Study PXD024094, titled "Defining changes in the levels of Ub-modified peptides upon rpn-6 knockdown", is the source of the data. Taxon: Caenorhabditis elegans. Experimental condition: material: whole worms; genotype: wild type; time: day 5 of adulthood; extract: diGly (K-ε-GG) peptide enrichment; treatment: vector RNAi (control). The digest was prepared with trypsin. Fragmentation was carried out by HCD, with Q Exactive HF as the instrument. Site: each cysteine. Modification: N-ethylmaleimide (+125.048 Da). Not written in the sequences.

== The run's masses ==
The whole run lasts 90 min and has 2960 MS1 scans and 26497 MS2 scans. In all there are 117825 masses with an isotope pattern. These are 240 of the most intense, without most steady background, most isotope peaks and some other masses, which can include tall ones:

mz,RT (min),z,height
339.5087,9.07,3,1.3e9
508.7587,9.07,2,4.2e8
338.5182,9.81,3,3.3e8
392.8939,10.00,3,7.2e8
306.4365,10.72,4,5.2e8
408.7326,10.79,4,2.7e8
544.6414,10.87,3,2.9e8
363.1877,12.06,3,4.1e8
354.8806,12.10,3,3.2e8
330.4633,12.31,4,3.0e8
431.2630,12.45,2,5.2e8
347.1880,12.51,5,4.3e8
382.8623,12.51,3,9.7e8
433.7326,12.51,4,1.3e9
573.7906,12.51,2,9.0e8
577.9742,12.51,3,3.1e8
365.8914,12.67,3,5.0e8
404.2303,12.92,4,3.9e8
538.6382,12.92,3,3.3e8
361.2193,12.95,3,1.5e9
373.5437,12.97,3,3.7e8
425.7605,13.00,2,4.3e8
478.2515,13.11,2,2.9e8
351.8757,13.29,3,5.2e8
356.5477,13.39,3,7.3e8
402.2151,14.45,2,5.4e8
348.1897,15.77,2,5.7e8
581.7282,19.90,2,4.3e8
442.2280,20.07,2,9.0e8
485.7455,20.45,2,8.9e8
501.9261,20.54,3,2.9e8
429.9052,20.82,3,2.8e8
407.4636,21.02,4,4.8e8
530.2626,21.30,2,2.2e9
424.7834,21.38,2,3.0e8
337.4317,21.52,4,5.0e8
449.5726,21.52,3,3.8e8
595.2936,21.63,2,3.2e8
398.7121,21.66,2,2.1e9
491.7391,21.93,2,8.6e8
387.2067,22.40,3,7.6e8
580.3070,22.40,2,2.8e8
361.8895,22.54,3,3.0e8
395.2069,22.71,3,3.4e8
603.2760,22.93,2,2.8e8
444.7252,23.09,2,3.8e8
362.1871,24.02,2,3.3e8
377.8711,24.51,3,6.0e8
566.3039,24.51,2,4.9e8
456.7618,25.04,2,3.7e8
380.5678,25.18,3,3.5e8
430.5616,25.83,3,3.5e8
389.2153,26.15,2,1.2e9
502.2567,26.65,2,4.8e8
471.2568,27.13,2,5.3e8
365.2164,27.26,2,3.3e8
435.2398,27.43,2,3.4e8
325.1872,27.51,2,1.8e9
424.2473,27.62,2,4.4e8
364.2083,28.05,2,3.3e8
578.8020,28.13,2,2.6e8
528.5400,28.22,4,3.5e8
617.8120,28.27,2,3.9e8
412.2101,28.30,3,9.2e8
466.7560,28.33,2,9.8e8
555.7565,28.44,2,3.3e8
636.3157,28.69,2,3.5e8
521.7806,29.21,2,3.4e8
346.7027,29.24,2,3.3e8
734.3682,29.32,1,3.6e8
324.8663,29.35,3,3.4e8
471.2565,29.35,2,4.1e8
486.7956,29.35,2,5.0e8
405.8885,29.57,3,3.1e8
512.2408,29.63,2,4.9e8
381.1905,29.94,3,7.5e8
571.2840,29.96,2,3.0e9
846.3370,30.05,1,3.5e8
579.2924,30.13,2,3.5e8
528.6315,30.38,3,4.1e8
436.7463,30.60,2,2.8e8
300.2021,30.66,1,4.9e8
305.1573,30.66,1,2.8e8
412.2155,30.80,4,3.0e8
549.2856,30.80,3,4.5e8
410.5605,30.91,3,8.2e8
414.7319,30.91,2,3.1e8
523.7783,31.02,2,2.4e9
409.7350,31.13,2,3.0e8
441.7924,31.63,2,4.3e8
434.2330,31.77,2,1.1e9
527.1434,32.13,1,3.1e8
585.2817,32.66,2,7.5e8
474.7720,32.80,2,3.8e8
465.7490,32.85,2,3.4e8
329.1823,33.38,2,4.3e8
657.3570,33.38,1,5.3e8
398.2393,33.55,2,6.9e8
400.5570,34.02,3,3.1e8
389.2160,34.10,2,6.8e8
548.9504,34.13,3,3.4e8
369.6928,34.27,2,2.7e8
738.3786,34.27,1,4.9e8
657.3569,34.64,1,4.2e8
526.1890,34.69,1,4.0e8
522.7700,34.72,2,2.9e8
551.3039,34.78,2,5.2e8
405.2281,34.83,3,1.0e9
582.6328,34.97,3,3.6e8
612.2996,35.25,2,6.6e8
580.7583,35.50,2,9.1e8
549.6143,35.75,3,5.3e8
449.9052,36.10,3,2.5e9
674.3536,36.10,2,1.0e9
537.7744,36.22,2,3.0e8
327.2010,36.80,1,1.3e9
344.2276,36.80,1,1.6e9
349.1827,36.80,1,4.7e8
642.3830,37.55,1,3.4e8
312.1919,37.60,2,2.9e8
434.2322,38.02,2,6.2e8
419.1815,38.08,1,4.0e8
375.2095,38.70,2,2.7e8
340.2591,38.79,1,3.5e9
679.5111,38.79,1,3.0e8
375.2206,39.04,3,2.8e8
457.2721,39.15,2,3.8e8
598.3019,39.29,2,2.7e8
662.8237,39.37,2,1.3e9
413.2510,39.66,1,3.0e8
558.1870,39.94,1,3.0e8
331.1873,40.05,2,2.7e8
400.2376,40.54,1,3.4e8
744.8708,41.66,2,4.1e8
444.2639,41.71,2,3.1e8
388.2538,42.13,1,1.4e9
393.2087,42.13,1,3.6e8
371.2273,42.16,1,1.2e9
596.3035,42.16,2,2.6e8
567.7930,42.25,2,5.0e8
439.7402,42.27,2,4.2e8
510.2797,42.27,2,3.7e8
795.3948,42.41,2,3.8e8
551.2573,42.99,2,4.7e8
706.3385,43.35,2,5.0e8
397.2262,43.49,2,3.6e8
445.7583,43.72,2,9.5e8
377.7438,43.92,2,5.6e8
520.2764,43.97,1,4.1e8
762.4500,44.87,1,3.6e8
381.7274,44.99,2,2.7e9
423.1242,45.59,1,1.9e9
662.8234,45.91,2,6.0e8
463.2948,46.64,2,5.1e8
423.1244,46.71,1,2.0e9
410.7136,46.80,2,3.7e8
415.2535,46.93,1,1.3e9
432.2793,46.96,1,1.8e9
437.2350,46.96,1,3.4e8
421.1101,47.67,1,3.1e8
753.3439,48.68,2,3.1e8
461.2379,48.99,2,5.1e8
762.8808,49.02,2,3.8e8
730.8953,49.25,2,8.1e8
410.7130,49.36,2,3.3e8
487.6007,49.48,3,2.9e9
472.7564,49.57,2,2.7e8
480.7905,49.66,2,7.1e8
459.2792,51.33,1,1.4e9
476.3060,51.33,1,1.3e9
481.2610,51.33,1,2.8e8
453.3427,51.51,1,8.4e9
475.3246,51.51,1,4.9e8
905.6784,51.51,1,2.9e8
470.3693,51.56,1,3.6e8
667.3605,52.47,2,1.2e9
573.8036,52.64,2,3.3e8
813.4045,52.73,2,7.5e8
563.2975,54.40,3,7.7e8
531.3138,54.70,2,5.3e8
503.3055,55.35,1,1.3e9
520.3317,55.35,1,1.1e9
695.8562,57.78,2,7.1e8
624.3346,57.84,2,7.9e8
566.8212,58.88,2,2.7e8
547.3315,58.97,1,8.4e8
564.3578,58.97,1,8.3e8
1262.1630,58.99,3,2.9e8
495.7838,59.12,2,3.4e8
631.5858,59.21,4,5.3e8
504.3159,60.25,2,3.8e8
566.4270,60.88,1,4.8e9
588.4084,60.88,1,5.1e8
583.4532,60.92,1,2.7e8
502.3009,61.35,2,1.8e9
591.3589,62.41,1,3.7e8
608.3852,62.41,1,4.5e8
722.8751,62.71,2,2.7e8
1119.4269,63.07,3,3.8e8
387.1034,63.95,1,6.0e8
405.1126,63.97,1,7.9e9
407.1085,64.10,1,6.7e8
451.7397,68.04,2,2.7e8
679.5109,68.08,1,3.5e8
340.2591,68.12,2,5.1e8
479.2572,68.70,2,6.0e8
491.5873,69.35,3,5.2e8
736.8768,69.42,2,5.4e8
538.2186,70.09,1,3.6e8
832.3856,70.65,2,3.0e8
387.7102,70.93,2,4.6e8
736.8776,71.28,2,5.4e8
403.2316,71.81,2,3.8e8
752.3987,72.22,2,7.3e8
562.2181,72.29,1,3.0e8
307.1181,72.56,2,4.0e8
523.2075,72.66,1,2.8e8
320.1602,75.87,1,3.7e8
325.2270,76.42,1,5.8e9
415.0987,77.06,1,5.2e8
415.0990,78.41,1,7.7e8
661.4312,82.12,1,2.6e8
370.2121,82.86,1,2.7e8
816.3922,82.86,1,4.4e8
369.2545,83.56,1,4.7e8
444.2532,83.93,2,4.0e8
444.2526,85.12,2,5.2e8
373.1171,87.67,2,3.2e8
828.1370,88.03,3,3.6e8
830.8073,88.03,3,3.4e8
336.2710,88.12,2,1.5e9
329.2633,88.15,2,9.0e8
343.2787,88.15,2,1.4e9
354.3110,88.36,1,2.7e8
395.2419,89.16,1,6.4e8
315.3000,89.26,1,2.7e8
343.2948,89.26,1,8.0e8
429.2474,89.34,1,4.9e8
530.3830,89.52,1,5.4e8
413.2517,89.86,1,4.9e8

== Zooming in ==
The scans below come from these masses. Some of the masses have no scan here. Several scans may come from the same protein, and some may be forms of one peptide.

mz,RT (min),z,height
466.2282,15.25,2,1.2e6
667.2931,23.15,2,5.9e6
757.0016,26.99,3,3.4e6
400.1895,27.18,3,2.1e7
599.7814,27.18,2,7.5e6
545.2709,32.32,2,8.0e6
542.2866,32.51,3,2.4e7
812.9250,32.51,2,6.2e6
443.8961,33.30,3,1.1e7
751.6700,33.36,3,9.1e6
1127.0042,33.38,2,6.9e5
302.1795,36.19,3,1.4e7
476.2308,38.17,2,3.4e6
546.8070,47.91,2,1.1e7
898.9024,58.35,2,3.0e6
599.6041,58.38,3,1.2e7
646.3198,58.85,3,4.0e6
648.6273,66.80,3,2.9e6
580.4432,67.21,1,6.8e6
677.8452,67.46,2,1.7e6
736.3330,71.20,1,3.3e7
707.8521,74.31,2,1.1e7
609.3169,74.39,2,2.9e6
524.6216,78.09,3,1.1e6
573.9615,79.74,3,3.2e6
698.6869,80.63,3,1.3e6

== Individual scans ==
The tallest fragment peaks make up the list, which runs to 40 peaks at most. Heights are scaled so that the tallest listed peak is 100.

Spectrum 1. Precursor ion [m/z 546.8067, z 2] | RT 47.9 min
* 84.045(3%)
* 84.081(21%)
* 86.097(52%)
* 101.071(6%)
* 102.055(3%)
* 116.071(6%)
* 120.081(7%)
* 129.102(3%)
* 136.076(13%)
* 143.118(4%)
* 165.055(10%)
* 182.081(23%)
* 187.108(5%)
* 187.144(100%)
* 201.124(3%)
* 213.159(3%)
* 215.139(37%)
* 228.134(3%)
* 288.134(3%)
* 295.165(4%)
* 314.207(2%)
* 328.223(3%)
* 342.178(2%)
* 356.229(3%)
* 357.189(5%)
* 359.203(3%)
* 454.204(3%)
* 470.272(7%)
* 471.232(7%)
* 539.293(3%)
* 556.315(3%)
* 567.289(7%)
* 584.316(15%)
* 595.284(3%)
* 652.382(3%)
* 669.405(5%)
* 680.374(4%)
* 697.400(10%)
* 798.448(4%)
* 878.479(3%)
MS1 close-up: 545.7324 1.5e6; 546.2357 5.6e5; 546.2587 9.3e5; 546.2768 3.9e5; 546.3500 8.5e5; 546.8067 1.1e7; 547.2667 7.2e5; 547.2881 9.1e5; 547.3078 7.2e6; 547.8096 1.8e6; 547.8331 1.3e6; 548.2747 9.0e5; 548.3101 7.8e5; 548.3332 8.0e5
Explained peaks: 182.081 -> y1 +Y; 295.165 -> y2 +I; 878.479 -> y6; 215.139 -> b2 +TI; 328.223 -> b3 +I; 798.448 -> b6 +NNK[GG]; 187.144 -> a2; 228.134 -> internal-IN; 342.178 -> internal-INN; 356.229 -> internal-K[GG]I; 357.189 -> internal-NK[GG]; 470.272 -> internal-NK[GG]I; 471.232 -> internal-NNK[GG]; 584.316 -> internal-INNK[GG]; 86.097 -> imm(L/I); 136.076 -> imm(Y)
Shortlist:
#1 TIINNK[GG]IY (confidence 99%)
Protein: Large ribosomal subunit protein uL3 (rpl-3, P50880)

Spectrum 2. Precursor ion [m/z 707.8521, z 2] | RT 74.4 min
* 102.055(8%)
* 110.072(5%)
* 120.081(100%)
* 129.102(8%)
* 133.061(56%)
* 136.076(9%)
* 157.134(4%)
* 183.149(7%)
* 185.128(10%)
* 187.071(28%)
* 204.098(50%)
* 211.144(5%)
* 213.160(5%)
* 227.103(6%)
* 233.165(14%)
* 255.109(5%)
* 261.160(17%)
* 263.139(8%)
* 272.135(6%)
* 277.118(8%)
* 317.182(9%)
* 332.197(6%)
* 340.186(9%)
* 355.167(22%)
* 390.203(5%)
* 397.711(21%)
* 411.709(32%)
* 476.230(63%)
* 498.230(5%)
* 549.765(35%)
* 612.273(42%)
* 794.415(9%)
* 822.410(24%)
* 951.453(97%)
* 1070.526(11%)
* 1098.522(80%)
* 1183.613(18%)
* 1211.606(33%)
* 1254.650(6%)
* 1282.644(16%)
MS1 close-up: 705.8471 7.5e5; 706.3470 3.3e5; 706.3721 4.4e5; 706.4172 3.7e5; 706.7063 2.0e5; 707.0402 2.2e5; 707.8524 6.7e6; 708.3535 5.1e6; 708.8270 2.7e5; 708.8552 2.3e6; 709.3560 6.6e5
Explained peaks: 133.061 -> y1 +N; 204.098 -> y2 +A; 317.182 -> y3 +L; 272.135 -> b2 +DR; 498.230 -> b4 +PE; 612.273 -> b5 +N; 355.167 -> b6++ +P; 822.410 -> b7 +I; 411.709 -> b7++; 951.453 -> b8 +E; 476.230 -> b8++; 1098.522 -> b9 +F; 549.765 -> b9++; 1211.606 -> b10 +L; 1282.644 -> b11 +A; 187.071 -> y2-NH3; 255.109 -> b2-NH3; 794.415 -> a7; 1070.526 -> a9; 1183.613 -> a10; 1254.650 -> a11; 157.134 -> internal-LA-CO; 183.149 -> internal-PI-CO; 185.128 -> internal-LA; 211.144 -> internal-PI; 227.103 -> internal-PE; 233.165 -> internal-FL-CO; 261.160 -> internal-FL; 277.118 -> internal-EF; 332.197 -> internal-FLA; 340.186 -> internal-PIE; 390.203 -> internal-IEF; 102.055 -> imm(E); 120.081 -> imm(F)
Shortlist:
#1 DRPENPIEFLAN (confidence 99%)
Protein: Dosage compensation protein dpy-30 (dpy-30, Q10661)

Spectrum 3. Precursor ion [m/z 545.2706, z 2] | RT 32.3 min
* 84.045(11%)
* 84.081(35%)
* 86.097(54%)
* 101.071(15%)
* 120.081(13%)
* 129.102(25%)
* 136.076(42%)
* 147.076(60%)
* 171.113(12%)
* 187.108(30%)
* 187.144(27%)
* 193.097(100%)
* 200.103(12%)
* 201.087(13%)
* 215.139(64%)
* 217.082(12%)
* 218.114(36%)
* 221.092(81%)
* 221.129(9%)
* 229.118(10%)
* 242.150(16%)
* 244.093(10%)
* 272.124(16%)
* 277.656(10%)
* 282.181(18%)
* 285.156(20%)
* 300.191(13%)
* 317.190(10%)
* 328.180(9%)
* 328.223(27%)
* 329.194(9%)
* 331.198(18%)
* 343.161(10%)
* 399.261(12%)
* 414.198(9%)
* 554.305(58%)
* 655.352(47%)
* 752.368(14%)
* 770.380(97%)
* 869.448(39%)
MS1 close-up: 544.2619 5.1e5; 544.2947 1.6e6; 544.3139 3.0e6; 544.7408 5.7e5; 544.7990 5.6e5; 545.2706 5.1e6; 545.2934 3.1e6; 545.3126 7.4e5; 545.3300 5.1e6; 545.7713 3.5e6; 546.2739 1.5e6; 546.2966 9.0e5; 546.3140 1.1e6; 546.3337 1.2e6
Explained peaks: 329.194 -> y3 +GPR; 554.305 -> y5 +PQ; 277.656 -> y5++; 655.352 -> y6 +T; 328.180 -> y6++; 770.380 -> y7 +D; 869.448 -> y8 +V; 221.092 -> b2 +GY; 752.368 -> y7-H2O; 193.097 -> a2; 217.082 -> internal-DT; 84.045 -> imm(Q-NH3); 101.071 -> imm(Q); 136.076 -> imm(Y)
Shortlist:
#1 GYVDTPQGPR (confidence 99%)
Protein: Large ribosomal subunit protein uL3 (rpl-3, P50880)

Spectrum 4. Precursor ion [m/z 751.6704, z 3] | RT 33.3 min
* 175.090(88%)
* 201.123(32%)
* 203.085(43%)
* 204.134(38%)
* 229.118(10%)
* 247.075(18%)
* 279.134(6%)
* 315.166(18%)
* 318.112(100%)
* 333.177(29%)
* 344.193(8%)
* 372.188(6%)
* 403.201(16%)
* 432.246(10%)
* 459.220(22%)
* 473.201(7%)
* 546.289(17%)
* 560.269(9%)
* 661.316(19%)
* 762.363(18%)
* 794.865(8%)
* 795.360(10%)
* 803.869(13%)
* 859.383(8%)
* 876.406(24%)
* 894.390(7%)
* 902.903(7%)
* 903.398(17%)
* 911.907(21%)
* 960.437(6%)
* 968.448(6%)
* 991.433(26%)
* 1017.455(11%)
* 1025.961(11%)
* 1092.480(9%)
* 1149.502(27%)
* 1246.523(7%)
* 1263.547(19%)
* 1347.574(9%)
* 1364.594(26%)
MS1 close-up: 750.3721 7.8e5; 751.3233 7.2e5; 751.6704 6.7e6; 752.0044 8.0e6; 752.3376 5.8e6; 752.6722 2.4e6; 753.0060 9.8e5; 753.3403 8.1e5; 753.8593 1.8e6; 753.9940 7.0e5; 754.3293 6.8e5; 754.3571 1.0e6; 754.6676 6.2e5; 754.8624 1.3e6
Explained peaks: 204.134 -> y2 +GK; 333.177 -> y3 +E; 432.246 -> y4 +V; 546.289 -> y5 +N; 661.316 -> y6 +D; 762.363 -> y7 +T; 876.406 -> y8 +N; 991.433 -> y9 +D; 1092.480 -> y10 +T; 1149.502 -> y11 +G; 1263.547 -> y12 +N; 1364.594 -> y13 +T; 803.869 -> y14++ +K[GG]; 911.907 -> y16++ +SE; 968.448 -> y17++ +I; 1025.961 -> y18++ +D; 203.085 -> b2 +AM; 318.112 -> b3 +D; 315.166 -> y3-H2O; 859.383 -> y8-NH3; 1246.523 -> y12-NH3; 1347.574 -> y13-NH3; 794.865 -> y14-H2O++; 795.360 -> y14-NH3++; 902.903 -> y16-H2O++; 903.398 -> y16-NH3++; 1017.455 -> y18-NH3++; 175.090 -> a2; 201.123 -> internal-IS; 229.118 -> internal-DI; 247.075 -> internal-MD; 344.193 -> internal-K[GG]T; 372.188 -> internal-EK[GG]; 459.220 -> internal-SEK[GG]; 560.269 -> internal-SEK[GG]T
Shortlist:
#1 AMDISEK[GG]TNGTDNTDNVEGK (confidence 99%)
Protein: Major facilitator superfamily (MFS) profile domain-containing protein (mct-6, O17328)

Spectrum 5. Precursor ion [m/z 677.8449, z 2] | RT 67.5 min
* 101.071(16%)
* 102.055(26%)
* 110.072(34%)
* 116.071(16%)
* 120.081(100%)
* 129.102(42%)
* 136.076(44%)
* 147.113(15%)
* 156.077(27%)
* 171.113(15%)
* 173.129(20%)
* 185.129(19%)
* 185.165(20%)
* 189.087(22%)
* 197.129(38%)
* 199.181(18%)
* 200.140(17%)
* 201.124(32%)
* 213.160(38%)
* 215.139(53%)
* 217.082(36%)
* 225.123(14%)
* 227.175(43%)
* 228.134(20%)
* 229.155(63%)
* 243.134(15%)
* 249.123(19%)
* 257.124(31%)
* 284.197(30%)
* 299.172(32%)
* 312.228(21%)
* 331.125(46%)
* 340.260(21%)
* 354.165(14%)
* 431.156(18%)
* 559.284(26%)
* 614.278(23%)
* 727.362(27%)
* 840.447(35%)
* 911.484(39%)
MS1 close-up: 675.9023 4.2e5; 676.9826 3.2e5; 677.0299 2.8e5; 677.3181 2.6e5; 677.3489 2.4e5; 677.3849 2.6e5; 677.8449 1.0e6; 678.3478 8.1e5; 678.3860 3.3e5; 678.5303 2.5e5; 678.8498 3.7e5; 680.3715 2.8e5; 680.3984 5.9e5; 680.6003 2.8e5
Explained peaks: 156.077 -> y1 +H; 257.124 -> y2 +T; 614.278 -> y5 +EEV; 727.362 -> y6 +I; 840.447 -> y7 +L; 911.484 -> y8 +A; 217.082 -> b2 +SE; 331.125 -> b3 +N; 189.087 -> a2; 299.172 -> internal-NLA; 102.055 -> imm(E); 110.072 -> imm(H)
Shortlist:
#1 SENLALIEEVTH (confidence 99%)
Protein: Uterine Lumin Expressed/locailized (ule-2, Q067X2)

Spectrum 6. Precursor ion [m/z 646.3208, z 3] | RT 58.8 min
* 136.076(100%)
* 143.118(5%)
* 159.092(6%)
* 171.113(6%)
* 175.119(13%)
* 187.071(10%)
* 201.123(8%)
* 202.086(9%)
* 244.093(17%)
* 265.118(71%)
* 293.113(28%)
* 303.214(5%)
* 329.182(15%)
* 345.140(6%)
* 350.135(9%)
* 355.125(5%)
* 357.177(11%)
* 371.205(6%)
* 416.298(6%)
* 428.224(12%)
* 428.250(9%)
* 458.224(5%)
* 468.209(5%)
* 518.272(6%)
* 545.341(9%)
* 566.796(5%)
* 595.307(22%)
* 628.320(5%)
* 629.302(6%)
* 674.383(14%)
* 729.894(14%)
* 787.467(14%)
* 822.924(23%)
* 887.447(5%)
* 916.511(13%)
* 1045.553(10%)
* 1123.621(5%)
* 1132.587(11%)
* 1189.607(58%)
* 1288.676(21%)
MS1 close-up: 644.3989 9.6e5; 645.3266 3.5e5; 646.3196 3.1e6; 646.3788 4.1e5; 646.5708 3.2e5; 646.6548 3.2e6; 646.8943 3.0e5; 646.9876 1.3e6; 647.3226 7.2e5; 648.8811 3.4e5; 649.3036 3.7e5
Explained peaks: 175.119 -> y1 +R; 303.214 -> y2 +K; 416.298 -> y3 +L; 545.341 -> y4 +E; 674.383 -> y5 +E; 787.467 -> y6 +L; 916.511 -> y7 +E; 1045.553 -> y8 +E; 1132.587 -> y9 +S; 566.796 -> y9++; 1189.607 -> y10 +G; 595.307 -> y10++; 1288.676 -> y11 +V; 729.894 -> y13++ +GL; 822.924 -> y15++ +GE; 887.447 -> y16++ +E; 293.113 -> b2 +YE; 350.135 -> b3 +G; 329.182 -> y5-NH3++; 265.118 -> a2; 143.118 -> internal-GL-CO; 171.113 -> internal-GL; 187.071 -> internal-EG; 244.093 -> internal-GEG; 357.177 -> internal-GEGL; 136.076 -> imm(Y)
Shortlist:
#1 YEGEGLVGSEELEELKR (confidence 99%)
Protein: Myosin-1 (myo-1, P02567)

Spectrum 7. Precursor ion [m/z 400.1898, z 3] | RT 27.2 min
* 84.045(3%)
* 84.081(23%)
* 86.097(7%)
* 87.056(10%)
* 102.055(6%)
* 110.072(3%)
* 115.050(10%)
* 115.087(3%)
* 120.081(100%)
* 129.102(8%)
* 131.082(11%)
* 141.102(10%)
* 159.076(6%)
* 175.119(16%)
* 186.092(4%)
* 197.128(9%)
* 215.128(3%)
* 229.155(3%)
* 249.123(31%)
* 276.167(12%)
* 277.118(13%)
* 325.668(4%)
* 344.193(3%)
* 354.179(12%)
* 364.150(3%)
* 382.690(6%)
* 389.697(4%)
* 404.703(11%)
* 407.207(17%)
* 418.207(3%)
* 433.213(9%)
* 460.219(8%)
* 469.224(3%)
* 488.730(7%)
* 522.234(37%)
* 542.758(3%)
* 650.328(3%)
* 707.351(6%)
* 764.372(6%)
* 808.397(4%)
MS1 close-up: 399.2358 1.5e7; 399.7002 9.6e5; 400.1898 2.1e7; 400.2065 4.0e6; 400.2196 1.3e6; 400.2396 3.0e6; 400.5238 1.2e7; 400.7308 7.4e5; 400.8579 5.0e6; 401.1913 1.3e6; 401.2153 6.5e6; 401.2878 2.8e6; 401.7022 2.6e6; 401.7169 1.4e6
Explained peaks: 175.119 -> y1 +R; 276.167 -> y2 +T; 407.207 -> y3 +M; 522.234 -> y4 +D; 764.372 -> y5 +K[GG]; 382.690 -> y5++; 418.207 -> y6++ +A; 277.118 -> b2 +FE; 364.150 -> b3 +S; 249.123 -> a2; 131.082 -> internal-SA-CO; 159.076 -> internal-SA; 84.045 -> imm(E-H2O); 102.055 -> imm(E); 120.081 -> imm(F)
Shortlist:
#1 FESAK[GG]DMTR (confidence 95%)
Protein: Uncharacterized Golgi apparatus membrane protein-like protein C34D4.4 (C34D4.4, Q18449)

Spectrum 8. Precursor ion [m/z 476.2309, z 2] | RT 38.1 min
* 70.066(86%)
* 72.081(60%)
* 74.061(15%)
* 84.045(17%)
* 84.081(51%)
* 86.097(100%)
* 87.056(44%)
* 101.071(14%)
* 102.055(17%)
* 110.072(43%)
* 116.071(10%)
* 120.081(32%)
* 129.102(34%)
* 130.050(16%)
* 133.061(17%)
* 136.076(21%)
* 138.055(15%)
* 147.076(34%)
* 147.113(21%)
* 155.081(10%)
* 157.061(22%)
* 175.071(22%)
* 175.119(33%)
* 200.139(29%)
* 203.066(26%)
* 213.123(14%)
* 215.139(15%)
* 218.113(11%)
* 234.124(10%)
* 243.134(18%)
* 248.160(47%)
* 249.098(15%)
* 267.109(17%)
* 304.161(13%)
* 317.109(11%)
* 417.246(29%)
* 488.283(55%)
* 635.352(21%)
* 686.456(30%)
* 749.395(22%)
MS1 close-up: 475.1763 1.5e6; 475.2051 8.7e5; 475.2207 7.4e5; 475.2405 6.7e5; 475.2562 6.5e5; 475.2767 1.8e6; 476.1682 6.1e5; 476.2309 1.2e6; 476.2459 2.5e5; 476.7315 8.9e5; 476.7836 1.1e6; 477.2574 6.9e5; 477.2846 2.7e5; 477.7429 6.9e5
Explained peaks: 175.119 -> y1 +R; 304.161 -> y2 +E; 417.246 -> y3 +I; 488.283 -> y4 +A; 635.352 -> y5 +F; 749.395 -> y6 +N; 203.066 -> b2 +SD; 317.109 -> b3 +N; 175.071 -> a2; 84.045 -> imm(E-H2O); 86.097 -> imm(L/I); 87.056 -> imm(N); 102.055 -> imm(E); 120.081 -> imm(F)
Shortlist:
#1 SDNFAIER (confidence 99%)
Protein: Peptidase M16 N-terminal domain-containing protein (ucr-2.2, Q22370)

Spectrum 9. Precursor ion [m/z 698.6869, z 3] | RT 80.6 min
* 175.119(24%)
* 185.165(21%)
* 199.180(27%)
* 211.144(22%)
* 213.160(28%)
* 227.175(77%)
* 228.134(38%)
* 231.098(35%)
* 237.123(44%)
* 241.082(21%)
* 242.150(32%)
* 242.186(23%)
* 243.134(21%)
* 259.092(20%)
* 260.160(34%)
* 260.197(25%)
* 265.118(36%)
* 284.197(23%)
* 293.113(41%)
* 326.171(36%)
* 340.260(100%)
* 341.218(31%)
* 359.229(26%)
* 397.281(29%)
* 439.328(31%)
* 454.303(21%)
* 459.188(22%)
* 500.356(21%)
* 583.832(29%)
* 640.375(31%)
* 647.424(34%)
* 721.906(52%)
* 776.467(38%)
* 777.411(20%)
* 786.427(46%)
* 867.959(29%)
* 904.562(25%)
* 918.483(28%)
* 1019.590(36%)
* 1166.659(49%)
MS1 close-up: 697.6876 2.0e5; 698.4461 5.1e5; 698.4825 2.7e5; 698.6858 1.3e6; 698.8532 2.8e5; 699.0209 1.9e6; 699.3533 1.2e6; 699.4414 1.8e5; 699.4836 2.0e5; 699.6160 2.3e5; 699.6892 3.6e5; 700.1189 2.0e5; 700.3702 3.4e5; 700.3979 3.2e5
Explained peaks: 175.119 -> y1 +R; 500.356 -> y4 +LLV; 647.424 -> y5 +F; 776.467 -> y6 +E; 904.562 -> y7 +K; 1019.590 -> y8 +D; 1166.659 -> y9 +F; 583.832 -> y9++; 640.375 -> y10++ +L; 721.906 -> y11++ +Y; 786.427 -> y12++ +E; 867.959 -> y13++ +Y; 918.483 -> y14++ +T; 259.092 -> b2 +EE; 241.082 -> b2-H2O; 231.098 -> a2; 185.165 -> internal-LV-CO; 199.180 -> internal-LL-CO; 213.160 -> internal-LV; 227.175 -> internal-LL; 237.123 -> internal-TY-CO; 265.118 -> internal-TY; 293.113 -> internal-YE
Shortlist:
#1 EETYEYLFDKEFLLVR (confidence 99%)
Protein: Fatty acid-binding protein homolog 1 (lbp-1, Q20223)

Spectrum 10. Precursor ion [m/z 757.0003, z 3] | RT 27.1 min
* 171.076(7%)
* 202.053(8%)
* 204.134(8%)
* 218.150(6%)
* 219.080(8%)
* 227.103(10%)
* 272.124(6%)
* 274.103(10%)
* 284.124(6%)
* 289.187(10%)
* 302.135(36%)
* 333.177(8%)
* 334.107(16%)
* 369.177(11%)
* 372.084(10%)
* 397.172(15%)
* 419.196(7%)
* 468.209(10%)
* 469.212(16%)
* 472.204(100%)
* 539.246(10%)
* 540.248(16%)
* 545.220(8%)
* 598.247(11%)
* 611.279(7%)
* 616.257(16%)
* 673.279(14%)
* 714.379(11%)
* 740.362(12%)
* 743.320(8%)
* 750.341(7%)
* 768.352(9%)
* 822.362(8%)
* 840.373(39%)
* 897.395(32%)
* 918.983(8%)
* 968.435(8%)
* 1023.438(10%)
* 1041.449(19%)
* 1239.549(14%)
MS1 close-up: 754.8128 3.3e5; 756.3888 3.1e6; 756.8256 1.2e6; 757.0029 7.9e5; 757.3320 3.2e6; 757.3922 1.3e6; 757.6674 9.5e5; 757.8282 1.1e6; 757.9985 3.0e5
Against scan 4, this peptide measures about 15.99 Da heavier. The peaks in common include that scan's y2 and y3. Moved by the same mass: that scan's b2 to 219.080, b3 to 334.107.
Explained peaks: 204.134 -> y2 +GK; 333.177 -> y3 +E; 219.080 -> b2 +AM[Oxidation]; 334.107 -> b3 +D
Shortlist:
#1 AM[Oxidation]DISEK[GG]TNGTDNTDNVEGK (confidence 55%)
Protein: Major facilitator superfamily (MFS) profile domain-containing protein (mct-6, O17328), if the peptide is right

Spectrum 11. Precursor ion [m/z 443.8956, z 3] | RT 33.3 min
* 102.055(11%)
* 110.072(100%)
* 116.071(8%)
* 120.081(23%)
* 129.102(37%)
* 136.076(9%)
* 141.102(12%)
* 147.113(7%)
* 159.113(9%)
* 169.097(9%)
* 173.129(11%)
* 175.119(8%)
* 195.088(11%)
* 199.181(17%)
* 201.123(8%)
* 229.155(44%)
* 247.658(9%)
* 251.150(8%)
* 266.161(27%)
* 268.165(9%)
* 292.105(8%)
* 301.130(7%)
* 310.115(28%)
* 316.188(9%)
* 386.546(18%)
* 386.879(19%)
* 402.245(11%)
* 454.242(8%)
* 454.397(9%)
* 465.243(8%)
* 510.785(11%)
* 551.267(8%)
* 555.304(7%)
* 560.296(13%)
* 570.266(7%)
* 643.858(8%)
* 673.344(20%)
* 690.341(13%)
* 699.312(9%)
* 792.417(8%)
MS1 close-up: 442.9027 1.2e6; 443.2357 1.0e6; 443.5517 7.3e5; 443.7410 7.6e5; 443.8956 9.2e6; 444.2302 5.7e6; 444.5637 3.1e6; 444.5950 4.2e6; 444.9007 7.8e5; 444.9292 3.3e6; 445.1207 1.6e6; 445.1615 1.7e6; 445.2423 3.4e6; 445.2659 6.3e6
Explained peaks: 229.155 -> y2 +PL; 247.658 -> y4++ +HK; 316.188 -> y5++ +H; 454.242 -> y7++ +FE; 510.785 -> y8++ +L; 386.546 -> y9+++ +H; 310.115 -> b3 +DGH; 570.266 -> b5 +LF; 699.312 -> b6 +E; 551.267 -> b9++ +HHK; 292.105 -> b3-H2O; 195.088 -> internal-GH; 251.150 -> internal-HL; 266.161 -> internal-HK; 102.055 -> imm(E); 110.072 -> imm(H); 120.081 -> imm(F); 386.879 -> y9+++ isotope
Shortlist:
#1 DGHLFEHHKPL (confidence 99%)
Protein: Fatty acid-binding protein homolog 1 (lbp-1, Q20223) (or a close relative)

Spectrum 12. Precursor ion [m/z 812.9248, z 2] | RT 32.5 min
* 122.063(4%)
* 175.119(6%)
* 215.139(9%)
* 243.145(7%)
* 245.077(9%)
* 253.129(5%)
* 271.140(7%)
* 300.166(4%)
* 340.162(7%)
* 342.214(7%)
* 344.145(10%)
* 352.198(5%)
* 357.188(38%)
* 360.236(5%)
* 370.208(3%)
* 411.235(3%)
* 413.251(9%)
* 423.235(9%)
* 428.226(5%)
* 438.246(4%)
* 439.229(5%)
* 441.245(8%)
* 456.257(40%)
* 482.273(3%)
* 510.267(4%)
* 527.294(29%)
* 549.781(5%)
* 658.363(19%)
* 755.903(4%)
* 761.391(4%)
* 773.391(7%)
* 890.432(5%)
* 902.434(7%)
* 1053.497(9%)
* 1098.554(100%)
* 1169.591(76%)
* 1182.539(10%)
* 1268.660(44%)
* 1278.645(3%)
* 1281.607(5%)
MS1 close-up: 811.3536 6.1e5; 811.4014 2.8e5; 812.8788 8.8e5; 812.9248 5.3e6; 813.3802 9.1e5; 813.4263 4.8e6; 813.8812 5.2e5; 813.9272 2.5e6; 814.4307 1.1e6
Explained peaks: 175.119 -> y1 +R; 658.363 -> y6; 773.391 -> y7 +D; 902.434 -> y8 +E; 1098.554 -> y10 +PV; 549.781 -> y10++; 1169.591 -> y11 +A; 1268.660 -> y12 +V; 755.903 -> y13++ +K[GG]; 357.188 -> b2 +NK[GG]; 456.257 -> b3 +V; 527.294 -> b4 +A; 340.162 -> b2-NH3; 438.246 -> b3-H2O; 439.229 -> b3-NH3; 510.267 -> b4-NH3; 245.077 -> internal-ED; 342.214 -> internal-K[GG]V; 344.145 -> internal-VED; 413.251 -> internal-K[GG]VA
Shortlist:
#1 NK[GG]VAPVEDGANIQR (confidence 99%)
Protein: Major facilitator superfamily (MFS) profile domain-containing protein (spin-1, O01927)

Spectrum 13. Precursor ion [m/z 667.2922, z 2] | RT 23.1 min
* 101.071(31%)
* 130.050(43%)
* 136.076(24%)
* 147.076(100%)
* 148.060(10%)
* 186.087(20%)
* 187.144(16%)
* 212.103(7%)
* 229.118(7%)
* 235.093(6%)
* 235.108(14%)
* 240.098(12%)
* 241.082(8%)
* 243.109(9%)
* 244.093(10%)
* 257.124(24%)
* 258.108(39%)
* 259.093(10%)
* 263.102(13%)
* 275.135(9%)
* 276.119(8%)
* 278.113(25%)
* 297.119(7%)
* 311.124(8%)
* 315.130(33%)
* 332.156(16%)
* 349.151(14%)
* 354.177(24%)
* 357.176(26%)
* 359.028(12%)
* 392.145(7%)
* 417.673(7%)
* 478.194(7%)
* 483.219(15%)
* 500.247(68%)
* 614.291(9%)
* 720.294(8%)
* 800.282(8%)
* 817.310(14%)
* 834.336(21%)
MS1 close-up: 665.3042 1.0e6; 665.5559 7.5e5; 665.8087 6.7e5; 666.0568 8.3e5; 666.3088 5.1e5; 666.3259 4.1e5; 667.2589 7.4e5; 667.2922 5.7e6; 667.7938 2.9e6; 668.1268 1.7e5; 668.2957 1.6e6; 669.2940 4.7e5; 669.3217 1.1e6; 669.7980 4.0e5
Explained peaks: 147.076 -> y1 +Q; 275.135 -> y2 +Q; 332.156 -> y3 +G; 500.247 -> y5 +PA; 614.291 -> y6 +N; 278.113 -> b2 +YN; 349.151 -> b3 +A; 478.194 -> b4 +E; 720.294 -> b6 +NQ; 834.336 -> b7 +N; 130.050 -> y1-NH3; 257.124 -> y2-H2O; 258.108 -> y2-NH3; 315.130 -> y3-NH3; 483.219 -> y5-NH3; 817.310 -> b7-NH3; 186.087 -> internal-NA; 212.103 -> internal-NP; 243.109 -> internal-NQ; 244.093 -> internal-EN; 354.177 -> internal-PAGQ; 101.071 -> imm(Q); 136.076 -> imm(Y)
Shortlist:
#1 YNAENQNPAGQQ (confidence 99%)
Protein: Dosage compensation protein dpy-30 (dpy-30, Q10661)

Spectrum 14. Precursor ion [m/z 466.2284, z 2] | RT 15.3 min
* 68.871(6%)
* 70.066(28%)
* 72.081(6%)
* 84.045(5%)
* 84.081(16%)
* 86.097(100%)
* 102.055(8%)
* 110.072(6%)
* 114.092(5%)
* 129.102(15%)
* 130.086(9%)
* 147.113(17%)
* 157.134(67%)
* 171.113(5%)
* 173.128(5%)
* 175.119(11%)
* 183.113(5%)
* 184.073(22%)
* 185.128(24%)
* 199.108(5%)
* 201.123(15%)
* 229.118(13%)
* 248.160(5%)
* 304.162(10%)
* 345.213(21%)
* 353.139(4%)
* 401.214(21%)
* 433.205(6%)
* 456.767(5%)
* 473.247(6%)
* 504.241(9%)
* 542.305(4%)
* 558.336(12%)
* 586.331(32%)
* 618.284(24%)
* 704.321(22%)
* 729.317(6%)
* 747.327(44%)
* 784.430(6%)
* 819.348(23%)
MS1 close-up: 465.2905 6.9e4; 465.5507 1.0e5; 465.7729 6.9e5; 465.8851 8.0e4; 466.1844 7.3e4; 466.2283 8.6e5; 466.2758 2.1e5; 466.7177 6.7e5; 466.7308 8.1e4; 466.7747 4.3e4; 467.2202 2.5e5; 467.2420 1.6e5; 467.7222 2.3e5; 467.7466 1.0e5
Explained peaks: 175.119 -> y1 +R; 304.162 -> y2 +E; 433.205 -> y3 +E; 504.241 -> y4 +A; 618.284 -> y5 +N; 747.327 -> y6 +E; 185.128 -> b2 +AL; 729.317 -> y6-H2O; 157.134 -> a2; 84.045 -> imm(E-H2O); 86.097 -> imm(L/I); 102.055 -> imm(E)
Shortlist:
#1 ALENAEER (confidence 99%)
Protein: Myosin-1 (myo-1, P02567)

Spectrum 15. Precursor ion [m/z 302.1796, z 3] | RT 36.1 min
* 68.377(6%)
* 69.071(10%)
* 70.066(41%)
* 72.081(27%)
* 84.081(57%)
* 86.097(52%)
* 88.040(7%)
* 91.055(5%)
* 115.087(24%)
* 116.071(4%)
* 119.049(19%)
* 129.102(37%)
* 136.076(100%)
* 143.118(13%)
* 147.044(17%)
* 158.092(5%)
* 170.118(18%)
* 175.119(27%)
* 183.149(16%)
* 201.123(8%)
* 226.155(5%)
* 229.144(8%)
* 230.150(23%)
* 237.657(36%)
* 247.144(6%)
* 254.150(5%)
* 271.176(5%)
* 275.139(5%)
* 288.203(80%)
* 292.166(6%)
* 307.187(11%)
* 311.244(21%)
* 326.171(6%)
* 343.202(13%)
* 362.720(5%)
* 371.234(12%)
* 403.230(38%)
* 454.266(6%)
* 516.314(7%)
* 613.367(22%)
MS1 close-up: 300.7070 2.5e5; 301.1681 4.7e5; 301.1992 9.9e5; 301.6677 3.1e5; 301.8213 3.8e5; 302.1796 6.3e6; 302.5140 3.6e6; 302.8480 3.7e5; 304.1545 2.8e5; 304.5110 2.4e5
Explained peaks: 175.119 -> y1 +R; 288.203 -> y2 +L; 403.230 -> y3 +D; 516.314 -> y4 +I; 613.367 -> y5 +P; 307.187 -> y5++; 371.234 -> y6++ +K; 292.166 -> b2 +YK; 158.092 -> y1-NH3; 271.176 -> y2-NH3; 362.720 -> y6-NH3++; 275.139 -> b2-NH3; 226.155 -> internal-KP; 326.171 -> internal-PID; 454.266 -> internal-KPID; 70.066 -> imm(P); 84.081 -> imm(K-NH3); 86.097 -> imm(L/I); 88.040 -> imm(D); 136.076 -> imm(Y)
Shortlist:
#1 YKPIDLR (confidence 50%)
#2 YKPLDLR (confidence 50%)
Protein: Large ribosomal subunit protein uL29 (rpl-35, P34662)

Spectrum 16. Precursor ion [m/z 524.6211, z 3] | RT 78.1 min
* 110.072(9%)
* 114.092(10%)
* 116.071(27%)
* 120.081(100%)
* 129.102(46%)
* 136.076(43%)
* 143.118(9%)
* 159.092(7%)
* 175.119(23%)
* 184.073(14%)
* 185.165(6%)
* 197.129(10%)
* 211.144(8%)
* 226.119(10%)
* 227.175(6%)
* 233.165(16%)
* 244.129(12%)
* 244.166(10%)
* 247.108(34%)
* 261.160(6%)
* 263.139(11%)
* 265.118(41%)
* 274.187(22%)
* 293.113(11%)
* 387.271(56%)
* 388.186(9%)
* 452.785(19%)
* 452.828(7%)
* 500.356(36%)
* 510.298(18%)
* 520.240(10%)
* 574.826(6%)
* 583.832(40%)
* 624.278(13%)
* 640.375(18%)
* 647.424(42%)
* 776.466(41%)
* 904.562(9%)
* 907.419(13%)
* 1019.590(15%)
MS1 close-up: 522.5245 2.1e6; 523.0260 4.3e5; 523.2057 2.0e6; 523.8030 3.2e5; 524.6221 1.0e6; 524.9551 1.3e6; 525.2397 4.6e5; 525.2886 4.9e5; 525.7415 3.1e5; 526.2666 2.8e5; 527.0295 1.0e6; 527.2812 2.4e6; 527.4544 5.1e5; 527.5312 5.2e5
Compared with scan 9, this peptide measures about 522.20 Da lighter. Recurring here: that scan's y1, y4, y5, y6, y7, y8, y9++ and y10++.
Explained peaks: 175.119 -> y1 +R; 274.187 -> y2 +V; 387.271 -> y3 +L; 500.356 -> y4 +L; 647.424 -> y5 +F; 776.466 -> y6 +E; 904.562 -> y7 +K; 452.785 -> y7++; 1019.590 -> y8 +D; 510.298 -> y8++; 583.832 -> y9++ +F; 640.375 -> y10++ +L; 293.113 -> b2 +EY; 574.826 -> y9-H2O++; 388.186 -> b3-H2O; 907.419 -> b7-H2O; 265.118 -> a2; 227.175 -> internal-LL; 233.165 -> internal-LF-CO; 244.129 -> internal-DK; 261.160 -> internal-LF; 520.240 -> internal-FDKE; 120.081 -> imm(F); 136.076 -> imm(Y)
Shortlist:
#1 EYLFDKEFLLVR (confidence 99%)
Protein: Fatty acid-binding protein homolog 1 (lbp-1, Q20223)

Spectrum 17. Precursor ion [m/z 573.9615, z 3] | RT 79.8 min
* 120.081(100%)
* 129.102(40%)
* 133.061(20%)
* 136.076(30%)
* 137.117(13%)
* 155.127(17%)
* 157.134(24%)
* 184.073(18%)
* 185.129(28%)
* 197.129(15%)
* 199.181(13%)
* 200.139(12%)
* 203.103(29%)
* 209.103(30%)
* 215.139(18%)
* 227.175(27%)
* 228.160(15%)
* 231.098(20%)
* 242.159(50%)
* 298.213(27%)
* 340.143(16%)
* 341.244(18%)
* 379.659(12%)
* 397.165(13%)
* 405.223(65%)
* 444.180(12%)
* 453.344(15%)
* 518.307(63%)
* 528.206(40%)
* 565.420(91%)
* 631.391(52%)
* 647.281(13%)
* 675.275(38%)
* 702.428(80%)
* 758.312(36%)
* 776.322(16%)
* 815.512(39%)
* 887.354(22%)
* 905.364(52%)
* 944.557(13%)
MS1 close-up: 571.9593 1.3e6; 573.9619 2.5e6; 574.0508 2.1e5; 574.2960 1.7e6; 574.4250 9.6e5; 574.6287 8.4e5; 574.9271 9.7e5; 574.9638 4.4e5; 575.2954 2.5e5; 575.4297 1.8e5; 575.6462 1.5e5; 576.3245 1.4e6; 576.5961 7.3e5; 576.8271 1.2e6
Explained peaks: 155.127 -> y1 +K[Label:13C(6)15N(2)]; 242.159 -> y2 +S; 405.223 -> y3 +Y; 518.307 -> y4 +L; 631.391 -> y5 +I; 702.428 -> y6 +A; 815.512 -> y7 +L; 944.557 -> y8 +E; 209.103 -> b2 +AH; 340.143 -> b3 +M; 397.165 -> b4 +G; 528.206 -> b5 +M; 675.275 -> b6 +F; 776.322 -> b7 +T; 905.364 -> b8 +E; 137.117 -> y1-H2O; 758.312 -> b7-H2O; 379.659 -> b7-H2O++; 887.354 -> b8-H2O; 444.180 -> b8-H2O++; 647.281 -> a6; 157.134 -> internal-LA-CO; 185.129 -> internal-LA; 199.181 -> internal-IL-CO; 203.103 -> internal-TE-CO; 227.175 -> internal-IL; 231.098 -> internal-TE; 298.213 -> internal-LAI; 120.081 -> imm(F); 136.076 -> imm(Y)
Shortlist:
#1 AHMGMFTELAILYSK[Label:13C(6)15N(2)] (confidence 99%)

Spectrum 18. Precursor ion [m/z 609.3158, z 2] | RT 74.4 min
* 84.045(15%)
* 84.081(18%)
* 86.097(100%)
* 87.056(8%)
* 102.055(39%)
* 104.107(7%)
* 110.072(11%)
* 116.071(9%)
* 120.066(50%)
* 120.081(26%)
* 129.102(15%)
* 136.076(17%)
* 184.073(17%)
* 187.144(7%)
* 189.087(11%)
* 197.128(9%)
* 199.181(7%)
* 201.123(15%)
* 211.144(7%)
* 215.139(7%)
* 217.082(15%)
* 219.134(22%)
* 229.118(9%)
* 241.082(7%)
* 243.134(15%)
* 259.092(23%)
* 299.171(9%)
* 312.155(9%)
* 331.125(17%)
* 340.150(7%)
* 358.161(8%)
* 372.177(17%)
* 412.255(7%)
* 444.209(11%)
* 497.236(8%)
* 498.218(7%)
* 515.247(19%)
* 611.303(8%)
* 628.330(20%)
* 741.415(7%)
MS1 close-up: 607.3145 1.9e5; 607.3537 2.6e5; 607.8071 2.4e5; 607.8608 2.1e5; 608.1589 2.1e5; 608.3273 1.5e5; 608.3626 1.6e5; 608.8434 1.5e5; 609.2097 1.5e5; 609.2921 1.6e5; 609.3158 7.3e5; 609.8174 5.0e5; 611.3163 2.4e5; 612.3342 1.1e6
Compared with scan 5, this peptide measures about 137.06 Da lighter. Shared peaks include that scan's b2 and b3. Moved by the same mass: that scan's y2 to 120.066 (y1 here).
Explained peaks: 120.066 -> y1 +T; 219.134 -> y2 +V; 217.082 -> b2 +SE; 331.125 -> b3 +N; 444.209 -> b4 +L; 515.247 -> b5 +A; 628.330 -> b6 +L; 741.415 -> b7 +I; 102.055 -> y1-H2O; 201.123 -> y2-H2O; 497.236 -> b5-H2O; 498.218 -> b5-NH3; 611.303 -> b6-NH3; 189.087 -> a2; 215.139 -> internal-IE-CO; 229.118 -> internal-EV; 241.082 -> internal-EE-H2O; 243.134 -> internal-IE; 259.092 -> internal-EE; 299.171 -> internal-NLA; 340.150 -> internal-EEV-H2O; 358.161 -> internal-EEV; 372.177 -> internal-IEE; 412.255 -> internal-NLAL; 84.045 -> imm(E-H2O); 86.097 -> imm(L/I); 87.056 -> imm(N)
Shortlist:
#1 SENLALIEEVT (confidence 99%)
Protein: Uterine Lumin Expressed/locailized (ule-2, Q067X2)

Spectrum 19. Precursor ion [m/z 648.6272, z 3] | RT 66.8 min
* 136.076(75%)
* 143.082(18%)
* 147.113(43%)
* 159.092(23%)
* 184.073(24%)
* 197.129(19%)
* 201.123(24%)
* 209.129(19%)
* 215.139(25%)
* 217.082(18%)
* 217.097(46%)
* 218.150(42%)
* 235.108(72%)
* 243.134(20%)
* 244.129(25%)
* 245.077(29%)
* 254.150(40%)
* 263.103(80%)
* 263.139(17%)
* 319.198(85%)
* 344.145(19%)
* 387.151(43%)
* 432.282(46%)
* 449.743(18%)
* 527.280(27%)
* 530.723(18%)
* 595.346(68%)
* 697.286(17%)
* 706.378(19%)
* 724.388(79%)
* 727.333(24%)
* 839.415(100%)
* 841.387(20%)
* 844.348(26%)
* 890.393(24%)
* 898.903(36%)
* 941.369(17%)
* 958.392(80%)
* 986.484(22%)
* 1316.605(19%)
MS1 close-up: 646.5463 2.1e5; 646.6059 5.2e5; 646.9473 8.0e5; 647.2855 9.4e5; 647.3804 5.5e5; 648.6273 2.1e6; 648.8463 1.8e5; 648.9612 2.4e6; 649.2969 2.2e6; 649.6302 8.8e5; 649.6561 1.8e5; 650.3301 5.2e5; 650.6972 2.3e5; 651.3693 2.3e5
Explained peaks: 147.113 -> y1 +K; 218.150 -> y2 +A; 319.198 -> y3 +T; 432.282 -> y4 +L; 595.346 -> y5 +Y; 724.388 -> y6 +E; 839.415 -> y7 +D; 986.484 -> y8 +F; 1316.605 -> y11 +SEN; 727.333 -> y12++ +H; 841.387 -> y14++ +LD; 898.903 -> y15++ +D; 263.103 -> b2 +FD; 844.348 -> b7; 958.392 -> b8 +N; 201.123 -> y2-NH3; 706.378 -> y6-H2O; 941.369 -> b8-NH3; 235.108 -> a2; 197.129 -> internal-LT-H2O; 215.139 -> internal-LT; 217.082 -> internal-SE; 245.077 -> internal-DE; 344.145 -> internal-DLD; 136.076 -> imm(Y)
Shortlist:
#1 FDLDHSENFDEYLTAK (confidence 99%)
Protein: Fatty acid-binding protein homolog 1 (lbp-1, Q20223) (or a close relative)

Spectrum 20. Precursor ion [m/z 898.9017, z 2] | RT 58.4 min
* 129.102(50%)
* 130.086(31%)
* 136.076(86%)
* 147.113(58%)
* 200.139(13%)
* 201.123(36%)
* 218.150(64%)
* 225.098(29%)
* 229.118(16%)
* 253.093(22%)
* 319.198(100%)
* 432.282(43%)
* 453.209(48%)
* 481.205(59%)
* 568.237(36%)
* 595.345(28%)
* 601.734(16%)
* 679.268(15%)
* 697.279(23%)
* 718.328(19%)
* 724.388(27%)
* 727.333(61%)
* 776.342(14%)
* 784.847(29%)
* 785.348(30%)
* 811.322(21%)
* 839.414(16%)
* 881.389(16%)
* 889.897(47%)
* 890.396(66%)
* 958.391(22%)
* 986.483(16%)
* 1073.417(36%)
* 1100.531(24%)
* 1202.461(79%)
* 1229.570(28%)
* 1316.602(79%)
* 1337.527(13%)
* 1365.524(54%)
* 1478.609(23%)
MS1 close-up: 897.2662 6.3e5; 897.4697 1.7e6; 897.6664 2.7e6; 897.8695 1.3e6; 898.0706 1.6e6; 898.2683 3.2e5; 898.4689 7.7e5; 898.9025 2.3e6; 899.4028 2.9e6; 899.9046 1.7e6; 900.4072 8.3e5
Relative to scan 19, the neutral mass is about 147.07 Da lighter. The peaks in common include scan 19's y3, y4, y5, y6, y7, y8, y11 and y12++. Shifted by that mass: scan 19's b7 to 697.279 (b6 here), b8 to 811.322 (b7 here).
Explained peaks: 147.113 -> y1 +K; 218.150 -> y2 +A; 319.198 -> y3 +T; 432.282 -> y4 +L; 595.345 -> y5 +Y; 724.388 -> y6 +E; 839.414 -> y7 +D; 986.483 -> y8 +F; 1100.531 -> y9 +N; 1229.570 -> y10 +E; 1316.602 -> y11 +S; 727.333 -> y12++ +H; 784.847 -> y13++ +D; 229.118 -> b2 +DL; 481.205 -> b4 +DH; 568.237 -> b5 +S; 697.279 -> b6 +E; 811.322 -> b7 +N; 958.391 -> b8 +F; 1073.417 -> b9 +D; 1202.461 -> b10 +E; 601.734 -> b10++; 1365.524 -> b11 +Y; 1478.609 -> b12 +L; 129.102 -> y1-H2O; 130.086 -> y1-NH3; 200.139 -> y2-H2O; 718.328 -> y12-H2O++; 679.268 -> b6-H2O; 201.123 -> a2; 453.209 -> a4; 1337.527 -> a11; 889.897 -> precursor-H2O++; 890.396 -> precursor-NH3++; 225.098 -> internal-HS; 253.093 -> internal-DH; 136.076 -> imm(Y); 785.348 -> y13++ isotope
Shortlist:
#1 DLDHSENFDEYLTAK (confidence 99%)
Protein: Fatty acid-binding protein homolog 1 (lbp-1, Q20223) (or a close relative)

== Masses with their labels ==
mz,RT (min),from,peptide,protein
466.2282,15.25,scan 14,ALENAEER,myo-1
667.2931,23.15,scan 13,YNAENQNPAGQQ,dpy-30
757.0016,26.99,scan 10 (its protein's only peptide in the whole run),AM[Oxidation]DISEK[GG]TNGTDNTDNVEGK (uncertain),"mct-6, if the peptide is right (rests on one peptide)"
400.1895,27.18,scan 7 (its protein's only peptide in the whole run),FESAK[GG]DMTR,C34D4.4 (rests on one peptide)
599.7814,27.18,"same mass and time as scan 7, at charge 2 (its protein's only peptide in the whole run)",FESAK[GG]DMTR,C34D4.4 (rests on one peptide)
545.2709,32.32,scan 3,GYVDTPQGPR,rpl-3
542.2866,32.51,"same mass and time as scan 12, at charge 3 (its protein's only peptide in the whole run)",NK[GG]VAPVEDGANIQR,spin-1 (rests on one peptide)
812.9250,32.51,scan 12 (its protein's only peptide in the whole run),NK[GG]VAPVEDGANIQR,spin-1 (rests on one peptide)
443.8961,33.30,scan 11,DGHLFEHHKPL,lbp-1 (or a close relative)
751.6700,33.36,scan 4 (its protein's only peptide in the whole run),AMDISEK[GG]TNGTDNTDNVEGK,mct-6 (rests on one peptide)
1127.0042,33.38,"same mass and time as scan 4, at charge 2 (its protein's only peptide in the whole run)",AMDISEK[GG]TNGTDNTDNVEGK,mct-6 (rests on one peptide)
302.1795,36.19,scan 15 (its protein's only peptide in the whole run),YKPIDLR (I or L uncertain),rpl-35 (rests on one peptide)
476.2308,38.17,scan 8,SDNFAIER,ucr-2.2
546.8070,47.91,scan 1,TIINNK[GG]IY,rpl-3
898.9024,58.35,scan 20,DLDHSENFDEYLTAK,lbp-1 (or a close relative)
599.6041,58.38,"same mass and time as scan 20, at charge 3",DLDHSENFDEYLTAK,lbp-1 (or a close relative)
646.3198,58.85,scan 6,YEGEGLVGSEELEELKR,myo-1
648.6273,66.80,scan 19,FDLDHSENFDEYLTAK,lbp-1 (or a close relative)
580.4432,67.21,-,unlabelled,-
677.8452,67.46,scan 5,SENLALIEEVTH,ule-2
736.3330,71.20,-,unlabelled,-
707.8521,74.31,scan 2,DRPENPIEFLAN,dpy-30
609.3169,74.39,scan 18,SENLALIEEVT,ule-2
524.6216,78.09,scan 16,EYLFDKEFLLVR,lbp-1
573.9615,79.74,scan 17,AHMGMFTELAILYSK[Label:13C(6)15N(2)],-
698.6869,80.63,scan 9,EETYEYLFDKEFLLVR,lbp-1

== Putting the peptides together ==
- Scans 1 and 3: 2 peptides of Large ribosomal subunit protein uL3 (rpl-3, P50880). These scans cover residues 91-100 and 278-285 of its 401 residues.
- Scans 2 and 13: 2 peptides of Dosage compensation protein dpy-30 (dpy-30, Q10661). These scans cover residues 92-103 and 112-123 of its 123 residues.
- Scans 5 and 18: 2 peptides of Uterine Lumin Expressed/locailized (ule-2, Q067X2). These scans cover residues 57-68 of its 194 residues.
- Scans 6 and 14: 2 peptides of Myosin-1 (myo-1, P02567). These scans cover residues 1382-1398 and 1909-1916 of its 1938 residues.
- Scans 9, 11, 16, 19 and 20: 5 peptides of Fatty acid-binding protein homolog 1 (lbp-1, Q20223). These scans cover residues 28-43, 111-121 and 128-143 of its 159 residues. 3 of the peptides could also come from a close relative.